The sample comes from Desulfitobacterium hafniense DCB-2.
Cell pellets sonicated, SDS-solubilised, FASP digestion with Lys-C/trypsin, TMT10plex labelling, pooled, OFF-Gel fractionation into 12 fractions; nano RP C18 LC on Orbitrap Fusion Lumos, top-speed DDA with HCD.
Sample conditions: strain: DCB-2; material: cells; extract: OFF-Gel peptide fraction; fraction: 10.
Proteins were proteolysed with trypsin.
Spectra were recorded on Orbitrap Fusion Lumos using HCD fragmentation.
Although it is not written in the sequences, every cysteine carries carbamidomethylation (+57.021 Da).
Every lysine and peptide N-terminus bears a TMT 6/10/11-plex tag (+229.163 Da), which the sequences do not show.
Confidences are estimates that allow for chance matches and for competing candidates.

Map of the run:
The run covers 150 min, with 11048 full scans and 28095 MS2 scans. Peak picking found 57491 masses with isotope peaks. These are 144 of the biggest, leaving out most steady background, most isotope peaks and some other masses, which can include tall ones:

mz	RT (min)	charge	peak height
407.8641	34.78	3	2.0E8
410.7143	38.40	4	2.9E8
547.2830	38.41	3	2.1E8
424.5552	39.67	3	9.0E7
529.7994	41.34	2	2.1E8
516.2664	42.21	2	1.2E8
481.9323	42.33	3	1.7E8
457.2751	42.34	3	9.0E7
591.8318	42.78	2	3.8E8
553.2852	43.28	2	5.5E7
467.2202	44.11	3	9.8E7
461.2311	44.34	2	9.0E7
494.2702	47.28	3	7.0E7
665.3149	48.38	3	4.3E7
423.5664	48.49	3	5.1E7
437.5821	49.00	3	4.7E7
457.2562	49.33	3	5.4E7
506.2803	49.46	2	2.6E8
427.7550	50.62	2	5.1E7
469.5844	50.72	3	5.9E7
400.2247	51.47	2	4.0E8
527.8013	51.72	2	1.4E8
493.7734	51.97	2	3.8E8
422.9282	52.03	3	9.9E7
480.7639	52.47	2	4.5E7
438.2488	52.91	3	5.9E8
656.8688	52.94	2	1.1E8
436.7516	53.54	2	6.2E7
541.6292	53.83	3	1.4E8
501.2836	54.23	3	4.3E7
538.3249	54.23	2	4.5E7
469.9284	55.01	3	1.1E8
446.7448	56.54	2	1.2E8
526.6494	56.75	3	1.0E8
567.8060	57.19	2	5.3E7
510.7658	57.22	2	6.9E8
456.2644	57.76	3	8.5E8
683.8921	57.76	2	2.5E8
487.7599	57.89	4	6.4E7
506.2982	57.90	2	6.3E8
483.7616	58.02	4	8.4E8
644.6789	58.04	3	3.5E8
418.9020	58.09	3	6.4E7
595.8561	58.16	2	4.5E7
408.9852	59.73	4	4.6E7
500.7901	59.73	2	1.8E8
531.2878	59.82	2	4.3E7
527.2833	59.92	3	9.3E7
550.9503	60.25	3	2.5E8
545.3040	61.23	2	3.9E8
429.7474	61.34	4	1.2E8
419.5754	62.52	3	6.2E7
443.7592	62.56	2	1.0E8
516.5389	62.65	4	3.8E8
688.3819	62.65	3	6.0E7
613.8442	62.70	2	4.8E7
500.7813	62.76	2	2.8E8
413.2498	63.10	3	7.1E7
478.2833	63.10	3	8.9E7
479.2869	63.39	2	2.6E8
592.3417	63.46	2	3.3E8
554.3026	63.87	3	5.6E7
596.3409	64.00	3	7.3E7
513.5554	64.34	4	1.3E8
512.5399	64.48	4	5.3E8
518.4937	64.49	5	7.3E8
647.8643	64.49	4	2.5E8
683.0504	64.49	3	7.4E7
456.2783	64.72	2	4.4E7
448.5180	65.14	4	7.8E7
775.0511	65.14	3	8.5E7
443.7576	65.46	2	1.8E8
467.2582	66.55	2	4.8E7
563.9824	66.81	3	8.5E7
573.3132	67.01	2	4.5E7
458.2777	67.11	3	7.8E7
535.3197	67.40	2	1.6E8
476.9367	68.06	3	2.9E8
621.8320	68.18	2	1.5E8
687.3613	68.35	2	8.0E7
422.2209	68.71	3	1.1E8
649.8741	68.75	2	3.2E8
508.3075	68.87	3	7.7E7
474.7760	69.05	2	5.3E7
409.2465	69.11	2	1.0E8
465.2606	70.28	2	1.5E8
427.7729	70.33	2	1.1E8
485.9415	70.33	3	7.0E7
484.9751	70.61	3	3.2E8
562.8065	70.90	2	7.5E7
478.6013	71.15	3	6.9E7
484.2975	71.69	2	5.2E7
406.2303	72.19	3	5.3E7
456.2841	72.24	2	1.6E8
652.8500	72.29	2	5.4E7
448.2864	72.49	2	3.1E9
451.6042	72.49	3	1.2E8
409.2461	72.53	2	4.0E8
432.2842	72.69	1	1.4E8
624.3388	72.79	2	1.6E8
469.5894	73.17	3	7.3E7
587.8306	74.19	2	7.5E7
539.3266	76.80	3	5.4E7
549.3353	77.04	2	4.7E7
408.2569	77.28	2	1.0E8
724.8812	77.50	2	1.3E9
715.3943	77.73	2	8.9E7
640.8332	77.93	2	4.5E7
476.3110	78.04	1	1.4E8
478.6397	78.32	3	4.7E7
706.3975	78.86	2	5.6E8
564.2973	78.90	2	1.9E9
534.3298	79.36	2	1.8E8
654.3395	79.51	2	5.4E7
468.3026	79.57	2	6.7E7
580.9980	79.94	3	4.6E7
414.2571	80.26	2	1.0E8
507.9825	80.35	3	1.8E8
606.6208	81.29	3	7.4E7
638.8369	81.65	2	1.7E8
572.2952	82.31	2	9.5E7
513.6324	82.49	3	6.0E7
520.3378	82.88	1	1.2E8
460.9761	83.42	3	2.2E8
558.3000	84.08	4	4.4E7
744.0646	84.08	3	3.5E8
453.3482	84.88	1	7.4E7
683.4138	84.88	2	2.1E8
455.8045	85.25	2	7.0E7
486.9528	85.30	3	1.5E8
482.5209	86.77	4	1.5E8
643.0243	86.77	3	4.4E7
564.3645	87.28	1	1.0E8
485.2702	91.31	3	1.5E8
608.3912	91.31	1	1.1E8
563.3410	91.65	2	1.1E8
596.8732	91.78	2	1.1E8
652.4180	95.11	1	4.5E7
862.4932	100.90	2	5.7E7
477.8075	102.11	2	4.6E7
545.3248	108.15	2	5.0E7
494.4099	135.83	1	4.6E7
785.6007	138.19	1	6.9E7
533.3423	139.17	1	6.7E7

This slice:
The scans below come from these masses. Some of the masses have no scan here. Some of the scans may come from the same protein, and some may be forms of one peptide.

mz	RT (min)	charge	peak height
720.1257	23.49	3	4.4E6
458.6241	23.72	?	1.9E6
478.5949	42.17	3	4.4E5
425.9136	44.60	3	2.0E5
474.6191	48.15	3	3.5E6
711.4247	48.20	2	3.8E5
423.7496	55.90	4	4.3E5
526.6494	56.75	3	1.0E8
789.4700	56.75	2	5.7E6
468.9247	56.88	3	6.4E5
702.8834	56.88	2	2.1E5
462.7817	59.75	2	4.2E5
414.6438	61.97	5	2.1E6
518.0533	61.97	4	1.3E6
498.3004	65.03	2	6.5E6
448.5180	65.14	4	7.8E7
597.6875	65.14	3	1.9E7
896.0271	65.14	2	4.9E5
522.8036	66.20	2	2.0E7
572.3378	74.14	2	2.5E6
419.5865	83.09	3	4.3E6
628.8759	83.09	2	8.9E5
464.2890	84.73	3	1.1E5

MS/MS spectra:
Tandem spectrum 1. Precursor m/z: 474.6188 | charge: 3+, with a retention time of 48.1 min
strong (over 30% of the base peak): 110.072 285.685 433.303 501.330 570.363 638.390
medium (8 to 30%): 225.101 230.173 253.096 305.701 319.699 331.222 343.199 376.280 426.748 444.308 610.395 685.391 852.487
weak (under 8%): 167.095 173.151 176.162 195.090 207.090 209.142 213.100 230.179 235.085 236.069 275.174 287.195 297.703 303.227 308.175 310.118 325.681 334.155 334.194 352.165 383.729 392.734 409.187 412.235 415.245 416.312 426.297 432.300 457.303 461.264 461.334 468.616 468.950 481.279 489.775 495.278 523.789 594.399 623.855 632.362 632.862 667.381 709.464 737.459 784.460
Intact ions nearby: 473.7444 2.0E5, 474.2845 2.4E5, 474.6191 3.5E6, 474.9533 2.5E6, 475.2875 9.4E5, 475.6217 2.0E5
Suggested sequence: TIGHVDHGK
Confidence: very high
Fragment assignments: 376.280 -> y(1), 433.303 -> y(2), 570.363 -> y(3), 285.685 -> y(3)++, 685.391 -> y(4), 343.199 -> y(4)++, 784.460 -> y(5), 392.734 -> y(5)++, 461.264 -> y(6)++, 489.775 -> y(7)++, 331.222 -> b(1), 444.308 -> b(2), 501.330 -> b(3), 638.390 -> b(4), 319.699 -> b(4)++, 737.459 -> b(5), 852.487 -> b(6), 426.748 -> b(6)++, 495.278 -> b(7)++, 523.789 -> b(8)++, 667.381 -> y(4)-H2O, 334.194 -> y(4)-H2O++, 383.729 -> y(5)-H2O++, 426.297 -> b(2)-H2O, 303.227 -> a(1), 416.312 -> a(2), 610.395 -> a(4), 709.464 -> a(5), 468.616 -> prec-H2O+++, 167.095 -> internal GH-CO, 195.090 -> internal GH, 225.101 -> internal DH-CO, 253.096 -> internal DH, 308.175 -> internal IGH, 310.118 -> internal DHG, 352.165 -> internal HVD, 409.187 -> internal GHVD, 110.072 -> H immonium, 230.173 -> tag ion, 468.950 -> prec-H2O+++ isotope

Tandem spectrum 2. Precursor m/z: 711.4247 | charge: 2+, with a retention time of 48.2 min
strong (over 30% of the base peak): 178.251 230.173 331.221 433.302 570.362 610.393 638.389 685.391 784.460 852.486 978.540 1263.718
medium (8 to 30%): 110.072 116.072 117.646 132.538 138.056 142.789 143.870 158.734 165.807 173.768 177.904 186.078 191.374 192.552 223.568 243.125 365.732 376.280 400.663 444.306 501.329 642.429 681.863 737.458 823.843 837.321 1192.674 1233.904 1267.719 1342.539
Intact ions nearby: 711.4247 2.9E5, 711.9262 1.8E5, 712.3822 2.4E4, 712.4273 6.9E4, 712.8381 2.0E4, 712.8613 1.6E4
Same neutral mass as scan 1, in a different charge state and at about the same time. Recurring here: that scan's b(4), b(5), b(6), y(1), y(2), y(3), y(4) and y(5).
Suggested sequence: TIGHVDHGK
Confidence: very high
Fragment assignments: 376.280 -> y(1), 433.302 -> y(2), 570.362 -> y(3), 685.391 -> y(4), 784.460 -> y(5), 978.540 -> y(7), 331.221 -> b(1), 444.306 -> b(2), 501.329 -> b(3), 638.389 -> b(4), 737.458 -> b(5), 852.486 -> b(6), 610.393 -> a(4), 110.072 -> H immonium, 230.173 -> tag ion

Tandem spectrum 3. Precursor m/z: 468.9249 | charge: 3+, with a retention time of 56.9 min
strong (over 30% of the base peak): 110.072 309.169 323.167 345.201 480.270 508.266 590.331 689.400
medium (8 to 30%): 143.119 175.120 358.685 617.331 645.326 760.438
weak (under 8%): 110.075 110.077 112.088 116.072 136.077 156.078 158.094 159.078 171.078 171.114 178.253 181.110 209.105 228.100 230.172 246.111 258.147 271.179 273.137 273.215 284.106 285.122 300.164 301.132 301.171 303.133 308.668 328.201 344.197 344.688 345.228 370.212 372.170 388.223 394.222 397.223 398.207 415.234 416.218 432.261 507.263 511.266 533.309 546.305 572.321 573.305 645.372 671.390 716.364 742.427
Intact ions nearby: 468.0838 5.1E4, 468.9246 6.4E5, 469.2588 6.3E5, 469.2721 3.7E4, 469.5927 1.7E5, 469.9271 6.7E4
Suggested sequence: DYHAVGTSGIR
Confidence: very high
Fragment assignments: 175.120 -> y(1), 345.228 -> y(3), 432.261 -> y(4), 533.309 -> y(5), 590.331 -> y(6), 689.400 -> y(7), 760.438 -> y(8), 345.201 -> b(1), 508.266 -> b(2), 645.326 -> b(3), 323.167 -> b(3)++, 716.364 -> b(4), 358.685 -> b(4)++, 158.094 -> y(1)-NH3, 271.179 -> y(2)-NH3, 328.201 -> y(3)-NH3, 415.234 -> y(4)-NH3, 572.321 -> y(6)-H2O, 573.305 -> y(6)-NH3, 671.390 -> y(7)-H2O, 742.427 -> y(8)-H2O, 480.270 -> a(2), 617.331 -> a(3), 143.119 -> internal AV-CO, 159.078 -> internal GT, 171.114 -> internal AV, 181.110 -> internal HA-CO, 209.105 -> internal HA, 228.100 -> internal GTS-H2O, 246.111 -> internal GTS, 258.147 -> internal VGT, 273.137 -> internal YH-CO, 301.132 -> internal YH, 303.133 -> internal GTSG, 372.170 -> internal YHA, 110.072 -> H immonium, 112.088 -> R-NH3 immonium, 136.077 -> Y immonium, 230.172 -> tag ion

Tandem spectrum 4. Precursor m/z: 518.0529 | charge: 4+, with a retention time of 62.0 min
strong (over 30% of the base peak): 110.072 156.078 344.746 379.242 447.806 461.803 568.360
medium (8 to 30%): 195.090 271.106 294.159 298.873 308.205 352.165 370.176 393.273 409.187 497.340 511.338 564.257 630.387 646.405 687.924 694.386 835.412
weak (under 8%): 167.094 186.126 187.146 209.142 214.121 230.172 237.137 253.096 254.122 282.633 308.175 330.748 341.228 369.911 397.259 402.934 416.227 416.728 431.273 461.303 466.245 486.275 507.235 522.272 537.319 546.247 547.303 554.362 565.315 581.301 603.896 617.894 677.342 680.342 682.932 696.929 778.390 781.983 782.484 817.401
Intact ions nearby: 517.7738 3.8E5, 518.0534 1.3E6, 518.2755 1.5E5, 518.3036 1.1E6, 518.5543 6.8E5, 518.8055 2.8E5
Suggested sequence: TKPHVNVGTIGHVDH
Confidence: very high
Fragment assignments: 156.078 -> y(1), 271.106 -> y(2), 370.176 -> y(3), 507.235 -> y(4), 254.122 -> y(4)++, 564.257 -> y(5), 282.633 -> y(5)++, 677.342 -> y(6), 778.390 -> y(7), 835.412 -> y(8), 344.746 -> b(2)++, 393.273 -> b(3)++, 461.803 -> b(4)++, 308.205 -> b(4)+++, 511.338 -> b(5)++, 341.228 -> b(5)+++, 568.360 -> b(6)++, 379.242 -> b(6)+++, 617.894 -> b(7)++, 646.405 -> b(8)++, 431.273 -> b(8)+++, 696.929 -> b(9)++, 781.983 -> b(11)++, 253.096 -> y(2)-H2O, 352.165 -> y(3)-H2O, 546.247 -> y(5)-H2O, 817.401 -> y(8)-H2O, 687.924 -> b(9)-H2O++, 167.094 -> internal GH-CO, 186.126 -> internal VN-CO, 195.090 -> internal GH, 209.142 -> internal HV-CO, 214.121 -> internal VN, 237.137 -> internal HV, 294.159 -> internal GHV, 308.175 -> internal IGH, 409.187 -> internal GHVD, 547.303 -> internal PHVNV, 110.072 -> H immonium, 230.172 -> tag ion, 782.484 -> b(11)++ isotope

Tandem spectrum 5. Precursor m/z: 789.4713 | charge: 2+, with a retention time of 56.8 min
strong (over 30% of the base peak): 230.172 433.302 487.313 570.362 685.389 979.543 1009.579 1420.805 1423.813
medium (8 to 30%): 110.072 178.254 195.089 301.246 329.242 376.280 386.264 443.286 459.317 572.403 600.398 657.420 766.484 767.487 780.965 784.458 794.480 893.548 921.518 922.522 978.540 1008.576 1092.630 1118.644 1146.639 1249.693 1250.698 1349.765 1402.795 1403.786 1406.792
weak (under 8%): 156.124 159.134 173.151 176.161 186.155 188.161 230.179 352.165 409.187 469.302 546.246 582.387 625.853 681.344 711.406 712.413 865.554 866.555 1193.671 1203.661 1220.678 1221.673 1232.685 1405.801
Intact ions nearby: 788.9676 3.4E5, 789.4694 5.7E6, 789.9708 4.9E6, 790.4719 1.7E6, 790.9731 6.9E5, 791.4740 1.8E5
Relative to scan 2, this peptide measures about 156.09 Da heavier. The peaks in common include scan 2's y(1), y(2), y(3), y(4), y(5) and y(7). Shifted by that mass: that scan's b(1) to 487.313 (b(3) here), b(2) to 600.398 (b(4) here), b(3) to 657.420 (b(5) here), b(4) to 794.480 (b(6) here), b(5) to 893.548 (b(7) here).
Suggested sequence: VGTIGHVDHGK
Confidence: very high
Fragment assignments: 376.280 -> y(1), 433.302 -> y(2), 570.362 -> y(3), 685.389 -> y(4), 784.458 -> y(5), 921.518 -> y(6), 978.540 -> y(7), 1249.693 -> y(10), 329.242 -> b(1), 386.264 -> b(2), 487.313 -> b(3), 600.398 -> b(4), 657.420 -> b(5), 794.480 -> b(6), 893.548 -> b(7), 1008.576 -> b(8), 469.302 -> b(3)-H2O, 582.387 -> b(4)-H2O, 301.246 -> a(1), 459.317 -> a(3), 572.403 -> a(4), 766.484 -> a(6), 865.554 -> a(7), 195.089 -> internal GH, 352.165 -> internal HVD, 409.187 -> internal GHVD, 110.072 -> H immonium, 230.172 -> tag ion, 866.555 -> a(7) isotope

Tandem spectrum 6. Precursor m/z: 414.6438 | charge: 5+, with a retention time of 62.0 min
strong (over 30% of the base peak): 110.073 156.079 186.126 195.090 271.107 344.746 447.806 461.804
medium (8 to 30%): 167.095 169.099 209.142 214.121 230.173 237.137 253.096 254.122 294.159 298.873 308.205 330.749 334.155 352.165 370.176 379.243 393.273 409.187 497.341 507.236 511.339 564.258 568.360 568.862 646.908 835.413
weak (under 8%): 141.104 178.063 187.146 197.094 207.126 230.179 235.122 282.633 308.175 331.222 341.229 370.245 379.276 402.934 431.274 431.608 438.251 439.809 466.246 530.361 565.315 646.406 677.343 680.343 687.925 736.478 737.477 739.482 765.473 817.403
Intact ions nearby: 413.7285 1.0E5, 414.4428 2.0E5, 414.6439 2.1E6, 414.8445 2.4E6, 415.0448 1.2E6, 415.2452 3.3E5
The same neutral mass as scan 4, at another charge and at about the same time. The peaks in common include that scan's y(2), y(3), y(4), y(4)++, y(5), y(5)++, y(6) and y(8).
Suggested sequence: TKPHVNVGTIGHVDH
Confidence: very high
Fragment assignments: 156.079 -> y(1), 271.107 -> y(2), 370.176 -> y(3), 507.236 -> y(4), 254.122 -> y(4)++, 564.258 -> y(5), 282.633 -> y(5)++, 677.343 -> y(6), 835.413 -> y(8), 331.222 -> b(1), 344.746 -> b(2)++, 393.273 -> b(3)++, 461.804 -> b(4)++, 308.205 -> b(4)+++, 511.339 -> b(5)++, 341.229 -> b(5)+++, 568.360 -> b(6)++, 379.243 -> b(6)+++, 646.406 -> b(8)++, 431.274 -> b(8)+++, 253.096 -> y(2)-H2O, 352.165 -> y(3)-H2O, 817.403 -> y(8)-H2O, 687.925 -> b(9)-H2O++, 167.095 -> internal GH-CO, 186.126 -> internal VN-CO, 195.090 -> internal GH, 207.126 -> internal PH-CO, 209.142 -> internal HV-CO, 214.121 -> internal VN, 235.122 -> internal PH, 237.137 -> internal HV, 294.159 -> internal GHV, 308.175 -> internal IGH, 409.187 -> internal GHVD, 110.073 -> H immonium, 230.173 -> tag ion, 431.608 -> b(8)+++ isotope, 568.862 -> b(6)++ isotope, 646.908 -> b(8)++ isotope

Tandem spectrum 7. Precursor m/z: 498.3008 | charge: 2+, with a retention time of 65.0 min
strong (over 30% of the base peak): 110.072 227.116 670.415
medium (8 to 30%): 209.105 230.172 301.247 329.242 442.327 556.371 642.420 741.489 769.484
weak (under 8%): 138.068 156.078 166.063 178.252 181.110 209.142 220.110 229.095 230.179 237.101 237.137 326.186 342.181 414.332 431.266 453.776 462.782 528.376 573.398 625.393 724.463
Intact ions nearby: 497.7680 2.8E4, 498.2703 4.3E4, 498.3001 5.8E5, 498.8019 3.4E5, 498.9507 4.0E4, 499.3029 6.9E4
Suggested sequence: VIGGNVHA
Confidence: very high
Fragment assignments: 227.116 -> y(2), 326.186 -> y(3), 329.242 -> b(1), 442.327 -> b(2), 556.371 -> b(4), 670.415 -> b(5), 769.484 -> b(6), 453.776 -> b(7)++, 209.105 -> y(2)-H2O, 301.247 -> a(1), 414.332 -> a(2), 528.376 -> a(4), 642.420 -> a(5), 741.489 -> a(6), 209.142 -> internal VH-CO, 229.095 -> internal GGN, 237.137 -> internal VH, 342.181 -> internal IGGN, 110.072 -> H immonium, 230.172 -> tag ion

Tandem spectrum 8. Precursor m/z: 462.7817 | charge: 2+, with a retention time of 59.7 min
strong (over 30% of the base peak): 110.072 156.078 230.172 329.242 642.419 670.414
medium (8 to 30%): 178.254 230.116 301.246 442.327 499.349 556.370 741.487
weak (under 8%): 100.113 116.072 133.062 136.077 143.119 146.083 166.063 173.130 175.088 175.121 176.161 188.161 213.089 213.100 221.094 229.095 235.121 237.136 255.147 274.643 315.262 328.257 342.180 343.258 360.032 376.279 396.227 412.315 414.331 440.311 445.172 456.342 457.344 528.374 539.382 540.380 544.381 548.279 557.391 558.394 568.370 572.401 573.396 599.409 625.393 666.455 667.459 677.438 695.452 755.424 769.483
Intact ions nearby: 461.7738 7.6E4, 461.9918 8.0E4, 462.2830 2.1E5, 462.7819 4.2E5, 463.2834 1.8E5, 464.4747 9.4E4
Against scan 7, this peptide measures about 71.04 Da lighter. The peaks in common include that scan's b(1), b(2), b(4), b(5) and b(6). Moved by the same mass: that scan's y(2) to 156.078 (y(1) here), y(3) to 255.147 (y(2) here).
Suggested sequence: VIGGNVH
Confidence: high
Fragment assignments: 156.078 -> y(1), 255.147 -> y(2), 329.242 -> b(1), 442.327 -> b(2), 499.349 -> b(3), 556.370 -> b(4), 670.414 -> b(5), 769.483 -> b(6), 237.136 -> y(2)-H2O, 301.246 -> a(1), 414.331 -> a(2), 528.374 -> a(4), 642.419 -> a(5), 741.487 -> a(6), 229.095 -> internal GGN, 342.180 -> internal IGGN, 110.072 -> H immonium, 230.172 -> tag ion

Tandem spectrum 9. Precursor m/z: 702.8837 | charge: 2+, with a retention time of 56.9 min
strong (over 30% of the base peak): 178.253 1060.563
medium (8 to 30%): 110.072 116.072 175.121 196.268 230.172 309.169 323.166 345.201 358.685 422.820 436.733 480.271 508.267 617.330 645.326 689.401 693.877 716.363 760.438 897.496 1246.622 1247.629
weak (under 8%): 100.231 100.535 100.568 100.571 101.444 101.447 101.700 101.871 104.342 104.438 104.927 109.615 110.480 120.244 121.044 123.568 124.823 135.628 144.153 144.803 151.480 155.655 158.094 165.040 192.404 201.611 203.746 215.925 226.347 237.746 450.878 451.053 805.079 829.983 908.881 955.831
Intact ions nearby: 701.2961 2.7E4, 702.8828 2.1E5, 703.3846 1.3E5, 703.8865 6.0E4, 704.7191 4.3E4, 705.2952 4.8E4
The same neutral mass as scan 3, in a different charge state and at about the same time. Shared peaks include that scan's b(1), b(2), b(3), b(4), y(1), y(7) and y(8).
Suggested sequence: DYHAVGTSGIR
Confidence: very high
Fragment assignments: 175.121 -> y(1), 689.401 -> y(7), 760.438 -> y(8), 897.496 -> y(9), 1060.563 -> y(10), 345.201 -> b(1), 508.267 -> b(2), 645.326 -> b(3), 716.363 -> b(4), 436.733 -> b(6)++, 158.094 -> y(1)-NH3, 480.271 -> a(2), 617.330 -> a(3), 693.877 -> prec-H2O++, 110.072 -> H immonium, 230.172 -> tag ion

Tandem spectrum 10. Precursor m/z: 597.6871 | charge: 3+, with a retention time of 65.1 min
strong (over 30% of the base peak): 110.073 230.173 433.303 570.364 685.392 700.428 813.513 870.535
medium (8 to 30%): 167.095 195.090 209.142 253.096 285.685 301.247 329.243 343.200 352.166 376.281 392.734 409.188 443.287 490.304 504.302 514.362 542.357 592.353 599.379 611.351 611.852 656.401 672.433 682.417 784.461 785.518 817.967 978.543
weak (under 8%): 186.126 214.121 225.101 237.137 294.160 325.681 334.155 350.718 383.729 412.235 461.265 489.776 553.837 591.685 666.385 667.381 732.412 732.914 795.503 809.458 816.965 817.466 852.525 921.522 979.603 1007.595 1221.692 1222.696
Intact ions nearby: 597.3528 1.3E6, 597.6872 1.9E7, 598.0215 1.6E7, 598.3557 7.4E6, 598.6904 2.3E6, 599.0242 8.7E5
Relative to scan 5, the neutral mass is about 213.11 Da heavier. Shared peaks include that scan's b(1), y(1), y(2), y(3), y(4), y(5), y(6) and y(7). Moved by the same mass: scan 5's b(2) to 599.379 (b(4) here), b(3) to 700.428 (b(5) here), b(4) to 813.513 (b(6) here), b(5) to 870.535 (b(7) here), b(6) to 1007.595 (b(8) here).
Suggested sequence: VNVGTIGHVDHGK
Confidence: very high
Fragment assignments: 376.281 -> y(1), 433.303 -> y(2), 570.364 -> y(3), 285.685 -> y(3)++, 685.392 -> y(4), 343.200 -> y(4)++, 784.461 -> y(5), 392.734 -> y(5)++, 921.522 -> y(6), 461.265 -> y(6)++, 978.543 -> y(7), 489.776 -> y(7)++, 329.243 -> b(1), 443.287 -> b(2), 542.357 -> b(3), 599.379 -> b(4), 700.428 -> b(5), 813.513 -> b(6), 870.535 -> b(7), 1007.595 -> b(8), 504.302 -> b(8)++, 553.837 -> b(9)++, 1221.692 -> b(10), 611.351 -> b(10)++, 667.381 -> y(4)-H2O, 383.729 -> y(5)-H2O++, 682.417 -> b(5)-H2O, 795.503 -> b(6)-H2O, 852.525 -> b(7)-H2O, 301.247 -> a(1), 514.362 -> a(3), 672.433 -> a(5), 785.518 -> a(6), 979.603 -> a(8), 591.685 -> prec-H2O+++, 167.095 -> internal GH-CO, 186.126 -> internal NV-CO, 195.090 -> internal GH, 209.142 -> internal HV-CO, 214.121 -> internal NV, 225.101 -> internal DH-CO, 237.137 -> internal HV, 253.096 -> internal DH, 294.160 -> internal GHV, 352.166 -> internal HVD, 409.188 -> internal GHVD, 110.073 -> H immonium, 230.173 -> tag ion, 611.852 -> b(10)++ isotope, 1222.696 -> b(10) isotope

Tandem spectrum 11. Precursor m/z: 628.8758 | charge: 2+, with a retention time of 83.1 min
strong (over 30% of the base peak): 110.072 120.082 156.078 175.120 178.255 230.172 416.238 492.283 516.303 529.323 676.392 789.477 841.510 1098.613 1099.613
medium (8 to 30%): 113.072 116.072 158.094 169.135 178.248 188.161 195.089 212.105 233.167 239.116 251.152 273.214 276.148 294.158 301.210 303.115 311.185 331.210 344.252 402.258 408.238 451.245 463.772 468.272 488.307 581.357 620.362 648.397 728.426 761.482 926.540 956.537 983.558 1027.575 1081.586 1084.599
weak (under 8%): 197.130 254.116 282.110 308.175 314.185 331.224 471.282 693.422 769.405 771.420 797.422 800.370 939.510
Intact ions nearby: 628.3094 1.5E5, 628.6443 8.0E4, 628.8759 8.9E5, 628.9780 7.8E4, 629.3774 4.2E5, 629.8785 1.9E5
Suggested sequence: ADIFLHGVR
Confidence: very high
Fragment assignments: 175.120 -> y(1), 331.210 -> y(3), 468.272 -> y(4), 581.357 -> y(5), 728.426 -> y(6), 841.510 -> y(7), 956.537 -> y(8), 301.210 -> b(1), 416.238 -> b(2), 529.323 -> b(3), 676.392 -> b(4), 789.477 -> b(5), 926.540 -> b(6), 463.772 -> b(6)++, 983.558 -> b(7), 492.283 -> b(7)++, 158.094 -> y(1)-NH3, 314.185 -> y(3)-NH3, 451.245 -> y(4)-NH3, 939.510 -> y(8)-NH3, 273.214 -> a(1), 648.397 -> a(4), 761.482 -> a(5), 620.362 -> prec-NH3++, 195.089 -> internal HG, 251.152 -> internal LH, 294.158 -> internal HGV, 308.175 -> internal LHG, 110.072 -> H immonium, 120.082 -> F immonium, 230.172 -> tag ion

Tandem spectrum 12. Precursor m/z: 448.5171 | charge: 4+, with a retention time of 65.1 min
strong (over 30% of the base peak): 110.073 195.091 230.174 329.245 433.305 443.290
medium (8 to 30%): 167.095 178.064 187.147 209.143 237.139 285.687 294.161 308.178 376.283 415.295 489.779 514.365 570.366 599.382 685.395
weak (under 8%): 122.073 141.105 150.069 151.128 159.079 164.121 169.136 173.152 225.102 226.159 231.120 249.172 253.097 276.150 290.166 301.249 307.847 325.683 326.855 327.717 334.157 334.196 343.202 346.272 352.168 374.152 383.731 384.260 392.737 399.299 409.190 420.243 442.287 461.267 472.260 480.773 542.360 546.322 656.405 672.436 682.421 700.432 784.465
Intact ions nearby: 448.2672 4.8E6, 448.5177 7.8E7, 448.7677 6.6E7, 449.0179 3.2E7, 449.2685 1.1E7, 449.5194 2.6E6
The same neutral mass as scan 10, in a different charge state and at about the same time. Recurring here: scan 10's y(3), y(3)++, y(4), y(4)++, y(5), y(5)++, y(6)++ and y(7)++.
Suggested sequence: VNVGTIGHVDHGK
Confidence: very high
Fragment assignments: 376.283 -> y(1), 433.305 -> y(2), 570.366 -> y(3), 285.687 -> y(3)++, 685.395 -> y(4), 343.202 -> y(4)++, 784.465 -> y(5), 392.737 -> y(5)++, 461.267 -> y(6)++, 307.847 -> y(6)+++, 489.779 -> y(7)++, 326.855 -> y(7)+++, 546.322 -> y(8)++, 329.245 -> b(1), 443.290 -> b(2), 542.360 -> b(3), 599.382 -> b(4), 700.432 -> b(5), 334.196 -> y(4)-H2O++, 383.731 -> y(5)-H2O++, 480.773 -> y(7)-H2O++, 682.421 -> b(5)-H2O, 301.249 -> a(1), 415.295 -> a(2), 514.365 -> a(3), 672.436 -> a(5), 159.079 -> internal GT, 167.095 -> internal GH-CO, 195.091 -> internal GH, 209.143 -> internal HV-CO, 225.102 -> internal DH-CO, 237.139 -> internal HV, 253.097 -> internal DH, 294.161 -> internal GHV, 308.178 -> internal IGH, 352.168 -> internal HVD, 409.190 -> internal GHVD, 110.073 -> H immonium, 230.174 -> tag ion

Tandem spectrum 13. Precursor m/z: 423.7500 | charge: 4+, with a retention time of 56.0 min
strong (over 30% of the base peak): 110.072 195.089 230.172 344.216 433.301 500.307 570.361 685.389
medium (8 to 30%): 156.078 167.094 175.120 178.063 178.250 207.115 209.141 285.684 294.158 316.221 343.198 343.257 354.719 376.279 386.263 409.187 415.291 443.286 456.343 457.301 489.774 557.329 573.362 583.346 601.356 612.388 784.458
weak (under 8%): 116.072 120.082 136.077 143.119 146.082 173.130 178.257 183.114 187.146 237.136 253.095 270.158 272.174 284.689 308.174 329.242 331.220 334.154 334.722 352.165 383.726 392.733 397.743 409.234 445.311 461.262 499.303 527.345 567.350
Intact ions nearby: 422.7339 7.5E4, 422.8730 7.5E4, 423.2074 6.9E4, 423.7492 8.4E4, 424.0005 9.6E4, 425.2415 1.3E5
Compared with scan 12, the neutral mass is about 99.07 Da lighter. The peaks in common include scan 12's y(3), y(3)++, y(4), y(4)++, y(5), y(5)++, y(6)++ and y(7)++. Moved by the same mass: scan 12's b(2) to 344.216 (b(1) here), b(3) to 443.286 (b(2) here), b(4) to 500.307 (b(3) here), b(5) to 601.356 (b(4) here).
Suggested sequence: NVGTIGHVDHGK
Confidence: very high
Fragment assignments: 376.279 -> y(1), 433.301 -> y(2), 570.361 -> y(3), 285.684 -> y(3)++, 685.389 -> y(4), 343.198 -> y(4)++, 784.458 -> y(5), 392.733 -> y(5)++, 461.262 -> y(6)++, 489.774 -> y(7)++, 344.216 -> b(1), 443.286 -> b(2), 500.307 -> b(3), 601.356 -> b(4), 383.726 -> y(5)-H2O++, 583.346 -> b(4)-H2O, 316.221 -> a(1), 415.291 -> a(2), 573.362 -> a(4), 167.094 -> internal GH-CO, 195.089 -> internal GH, 209.141 -> internal HV-CO, 237.136 -> internal HV, 253.095 -> internal DH, 294.158 -> internal GHV, 308.174 -> internal IGH, 352.165 -> internal HVD, 409.187 -> internal GHVD, 110.072 -> H immonium, 230.172 -> tag ion

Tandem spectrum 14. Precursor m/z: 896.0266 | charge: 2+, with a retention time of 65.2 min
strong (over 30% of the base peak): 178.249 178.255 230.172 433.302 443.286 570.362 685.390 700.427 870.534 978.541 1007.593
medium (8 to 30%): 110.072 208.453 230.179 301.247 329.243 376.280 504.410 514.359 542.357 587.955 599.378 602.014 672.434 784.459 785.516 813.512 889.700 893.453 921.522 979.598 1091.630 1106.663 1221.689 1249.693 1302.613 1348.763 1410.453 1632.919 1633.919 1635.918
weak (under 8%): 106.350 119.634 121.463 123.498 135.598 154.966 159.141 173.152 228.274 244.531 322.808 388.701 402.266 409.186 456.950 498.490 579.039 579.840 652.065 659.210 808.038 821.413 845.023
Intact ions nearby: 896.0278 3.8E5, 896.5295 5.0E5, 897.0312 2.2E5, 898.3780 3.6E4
The same neutral mass as scan 12, in a different charge state and at about the same time. The peaks in common include that scan's b(3), b(4), b(5), y(1), y(2), y(3), y(4) and y(5).
Suggested sequence: VNVGTIGHVDHGK
Confidence: very high
Fragment assignments: 376.280 -> y(1), 433.302 -> y(2), 570.362 -> y(3), 685.390 -> y(4), 784.459 -> y(5), 921.522 -> y(6), 978.541 -> y(7), 1091.630 -> y(8), 1249.693 -> y(10), 1348.763 -> y(11), 329.243 -> b(1), 443.286 -> b(2), 542.357 -> b(3), 599.378 -> b(4), 700.427 -> b(5), 813.512 -> b(6), 870.534 -> b(7), 1007.593 -> b(8), 1106.663 -> b(9), 1221.689 -> b(10), 301.247 -> a(1), 514.359 -> a(3), 672.434 -> a(5), 785.516 -> a(6), 979.598 -> a(8), 409.186 -> internal GHVD, 110.072 -> H immonium, 230.172 -> tag ion

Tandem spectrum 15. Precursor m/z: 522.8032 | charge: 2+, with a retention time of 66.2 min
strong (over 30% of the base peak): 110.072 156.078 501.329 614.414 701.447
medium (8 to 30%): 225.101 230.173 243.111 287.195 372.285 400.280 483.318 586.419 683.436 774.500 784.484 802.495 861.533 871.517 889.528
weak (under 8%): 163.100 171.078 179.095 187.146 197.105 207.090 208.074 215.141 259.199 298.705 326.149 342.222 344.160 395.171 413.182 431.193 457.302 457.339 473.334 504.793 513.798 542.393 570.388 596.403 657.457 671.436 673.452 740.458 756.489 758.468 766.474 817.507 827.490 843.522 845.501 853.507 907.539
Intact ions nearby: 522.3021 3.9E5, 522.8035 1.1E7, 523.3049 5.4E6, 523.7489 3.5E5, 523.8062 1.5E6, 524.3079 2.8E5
Suggested sequence: GITISTSH
Confidence: very high
Fragment assignments: 156.078 -> y(1), 243.111 -> y(2), 344.160 -> y(3), 431.193 -> y(4), 287.195 -> b(1), 400.280 -> b(2), 501.329 -> b(3), 614.414 -> b(4), 701.447 -> b(5), 802.495 -> b(6), 889.528 -> b(7), 225.101 -> y(2)-H2O, 326.149 -> y(3)-H2O, 413.182 -> y(4)-H2O, 483.318 -> b(3)-H2O, 596.403 -> b(4)-H2O, 683.436 -> b(5)-H2O, 784.484 -> b(6)-H2O, 871.517 -> b(7)-H2O, 259.199 -> a(1), 372.285 -> a(2), 473.334 -> a(3), 586.419 -> a(4), 673.452 -> a(5), 774.500 -> a(6), 861.533 -> a(7), 513.798 -> prec-H2O++, 187.146 -> internal IT-CO, 215.141 -> internal IT, 110.072 -> H immonium, 230.173 -> tag ion

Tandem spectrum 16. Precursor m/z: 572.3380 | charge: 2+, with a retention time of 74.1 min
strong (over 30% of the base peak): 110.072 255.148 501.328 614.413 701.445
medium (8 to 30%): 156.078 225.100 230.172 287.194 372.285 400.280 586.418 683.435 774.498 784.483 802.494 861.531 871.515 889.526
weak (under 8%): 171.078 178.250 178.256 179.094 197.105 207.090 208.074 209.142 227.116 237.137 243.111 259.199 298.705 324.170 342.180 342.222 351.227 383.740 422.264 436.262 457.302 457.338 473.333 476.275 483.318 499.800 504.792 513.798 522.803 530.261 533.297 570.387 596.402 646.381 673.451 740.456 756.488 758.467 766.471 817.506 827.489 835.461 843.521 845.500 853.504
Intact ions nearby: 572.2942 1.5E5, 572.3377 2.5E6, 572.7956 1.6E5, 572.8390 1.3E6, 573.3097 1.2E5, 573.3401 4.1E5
Relative to scan 15, the neutral mass is about 99.07 Da heavier. Recurring here: that scan's b(1), b(2), b(3), b(4), b(5), b(6) and b(7). Moved by the same mass: that scan's y(1) to 255.148 (y(2) here), y(2) to 342.180 (y(3) here), y(4) to 530.261 (y(5) here).
Suggested sequence: GITISTSHV
Confidence: very high
Fragment assignments: 255.148 -> y(2), 342.180 -> y(3), 530.261 -> y(5), 287.194 -> b(1), 400.280 -> b(2), 501.328 -> b(3), 614.413 -> b(4), 701.445 -> b(5), 802.494 -> b(6), 889.526 -> b(7), 513.798 -> b(8)++, 237.137 -> y(2)-H2O, 324.170 -> y(3)-H2O, 483.318 -> b(3)-H2O, 596.402 -> b(4)-H2O, 683.435 -> b(5)-H2O, 784.483 -> b(6)-H2O, 871.515 -> b(7)-H2O, 504.792 -> b(8)-H2O++, 259.199 -> a(1), 372.285 -> a(2), 473.333 -> a(3), 586.418 -> a(4), 673.451 -> a(5), 774.498 -> a(6), 861.531 -> a(7), 197.105 -> internal SH-CO, 207.090 -> internal SH-H2O, 225.100 -> internal SH, 110.072 -> H immonium, 230.172 -> tag ion

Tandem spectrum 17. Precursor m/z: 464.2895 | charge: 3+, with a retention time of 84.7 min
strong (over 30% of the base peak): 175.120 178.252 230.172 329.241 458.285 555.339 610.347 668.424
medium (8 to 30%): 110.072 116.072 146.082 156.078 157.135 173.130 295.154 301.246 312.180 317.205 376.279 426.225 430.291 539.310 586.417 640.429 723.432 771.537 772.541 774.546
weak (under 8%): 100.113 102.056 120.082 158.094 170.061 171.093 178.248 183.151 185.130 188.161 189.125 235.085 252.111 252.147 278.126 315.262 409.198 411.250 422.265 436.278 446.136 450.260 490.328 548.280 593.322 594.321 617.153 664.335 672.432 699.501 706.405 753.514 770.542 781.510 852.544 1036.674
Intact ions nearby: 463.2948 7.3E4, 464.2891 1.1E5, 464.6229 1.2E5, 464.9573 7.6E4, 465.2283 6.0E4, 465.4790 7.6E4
Suggested sequence: VEPLLALNHR
Confidence: very high
Fragment assignments: 175.120 -> y(1), 312.180 -> y(2), 426.225 -> y(3), 539.310 -> y(4), 610.347 -> y(5), 723.432 -> y(6), 329.241 -> b(1), 458.285 -> b(2), 555.339 -> b(3), 668.424 -> b(4), 781.510 -> b(5), 852.544 -> b(6), 158.094 -> y(1)-NH3, 295.154 -> y(2)-NH3, 409.198 -> y(3)-NH3, 593.322 -> y(5)-NH3, 706.405 -> y(6)-NH3, 301.246 -> a(1), 430.291 -> a(2), 640.429 -> a(4), 753.514 -> a(5), 157.135 -> internal LA-CO, 185.130 -> internal LA, 252.111 -> internal NH, 102.056 -> E immonium, 110.072 -> H immonium, 230.172 -> tag ion

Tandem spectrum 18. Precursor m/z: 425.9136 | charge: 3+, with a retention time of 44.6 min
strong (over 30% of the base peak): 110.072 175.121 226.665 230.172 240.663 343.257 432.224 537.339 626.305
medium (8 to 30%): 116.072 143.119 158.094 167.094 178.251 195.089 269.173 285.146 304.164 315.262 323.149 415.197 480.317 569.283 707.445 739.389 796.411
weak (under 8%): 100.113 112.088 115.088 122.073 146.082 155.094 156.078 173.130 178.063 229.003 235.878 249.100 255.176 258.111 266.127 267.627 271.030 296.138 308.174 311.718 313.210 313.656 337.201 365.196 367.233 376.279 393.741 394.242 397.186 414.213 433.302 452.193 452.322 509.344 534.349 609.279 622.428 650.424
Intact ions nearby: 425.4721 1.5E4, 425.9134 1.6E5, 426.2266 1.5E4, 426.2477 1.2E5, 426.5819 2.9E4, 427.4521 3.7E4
Suggested sequence: IHGLGHQER
Confidence: very high
Fragment assignments: 175.121 -> y(1), 304.164 -> y(2), 432.224 -> y(3), 569.283 -> y(4), 285.146 -> y(4)++, 626.305 -> y(5), 313.656 -> y(5)++, 739.389 -> y(6), 796.411 -> y(7), 343.257 -> b(1), 480.317 -> b(2), 240.663 -> b(2)++, 537.339 -> b(3), 269.173 -> b(3)++, 650.424 -> b(4), 707.445 -> b(5), 158.094 -> y(1)-NH3, 414.213 -> y(3)-H2O, 415.197 -> y(3)-NH3, 609.279 -> y(5)-NH3, 315.262 -> a(1), 452.322 -> a(2), 509.344 -> a(3), 622.428 -> a(4), 167.094 -> internal HG-CO, 195.089 -> internal HG, 258.111 -> internal QE, 266.127 -> internal HQ, 308.174 -> internal HGL, 323.149 -> internal GHQ, 365.196 -> internal HGLG, 452.193 -> internal GHQE, 110.072 -> H immonium, 112.088 -> R-NH3 immonium, 230.172 -> tag ion

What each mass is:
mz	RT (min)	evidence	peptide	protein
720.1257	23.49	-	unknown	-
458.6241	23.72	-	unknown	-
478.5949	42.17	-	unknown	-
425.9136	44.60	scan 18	IHGLGHQER	Ppx/GppA phosphatase (B8FS04)
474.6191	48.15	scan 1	TIGHVDHGK	tuf
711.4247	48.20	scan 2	TIGHVDHGK	tuf
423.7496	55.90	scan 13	NVGTIGHVDHGK	tuf
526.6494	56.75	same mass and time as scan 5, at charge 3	VGTIGHVDHGK	tuf
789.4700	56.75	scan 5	VGTIGHVDHGK	tuf
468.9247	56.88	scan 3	DYHAVGTSGIR	Ppx/GppA phosphatase (B8FS04)
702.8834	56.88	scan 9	DYHAVGTSGIR	Ppx/GppA phosphatase (B8FS04)
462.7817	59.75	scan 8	VIGGNVH	Transcriptional regulator, PadR-like family (B8G2P3)
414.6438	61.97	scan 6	TKPHVNVGTIGHVDH	tuf
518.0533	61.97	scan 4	TKPHVNVGTIGHVDH	tuf
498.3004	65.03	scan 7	VIGGNVHA	Transcriptional regulator, PadR-like family (B8G2P3)
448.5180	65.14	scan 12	VNVGTIGHVDHGK	tuf
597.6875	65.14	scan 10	VNVGTIGHVDHGK	tuf
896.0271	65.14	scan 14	VNVGTIGHVDHGK	tuf
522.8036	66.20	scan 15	GITISTSH	tuf
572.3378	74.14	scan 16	GITISTSHV	tuf
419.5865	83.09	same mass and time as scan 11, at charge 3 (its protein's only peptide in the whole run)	ADIFLHGVR	UvrABC system protein A (B8FST5) (rests on one peptide)
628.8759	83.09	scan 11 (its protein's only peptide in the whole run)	ADIFLHGVR	UvrABC system protein A (B8FST5) (rests on one peptide)
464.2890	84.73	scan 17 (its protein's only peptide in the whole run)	VEPLLALNHR	Spore photoproduct lyase (B8FQV8) (rests on one peptide)

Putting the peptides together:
- Scans 1, 2, 4, 5, 6, 10, 12, 13, 14, 15 and 16: 7 peptides of Elongation factor Tu (tuf, B8G1W4). These scans cover residues 9-25 and 60-68 of its 400 residues.
- Scans 3, 9 and 18: 2 peptides of Ppx/GppA phosphatase (Dhaf_2106, B8FS04). These scans cover residues 79-89 and 353-361 of its 510 residues.
- Scans 7 and 8: 2 peptides of Transcriptional regulator, PadR-like family (Dhaf_3375, B8G2P3). These scans cover residues 105-112 of its 114 residues.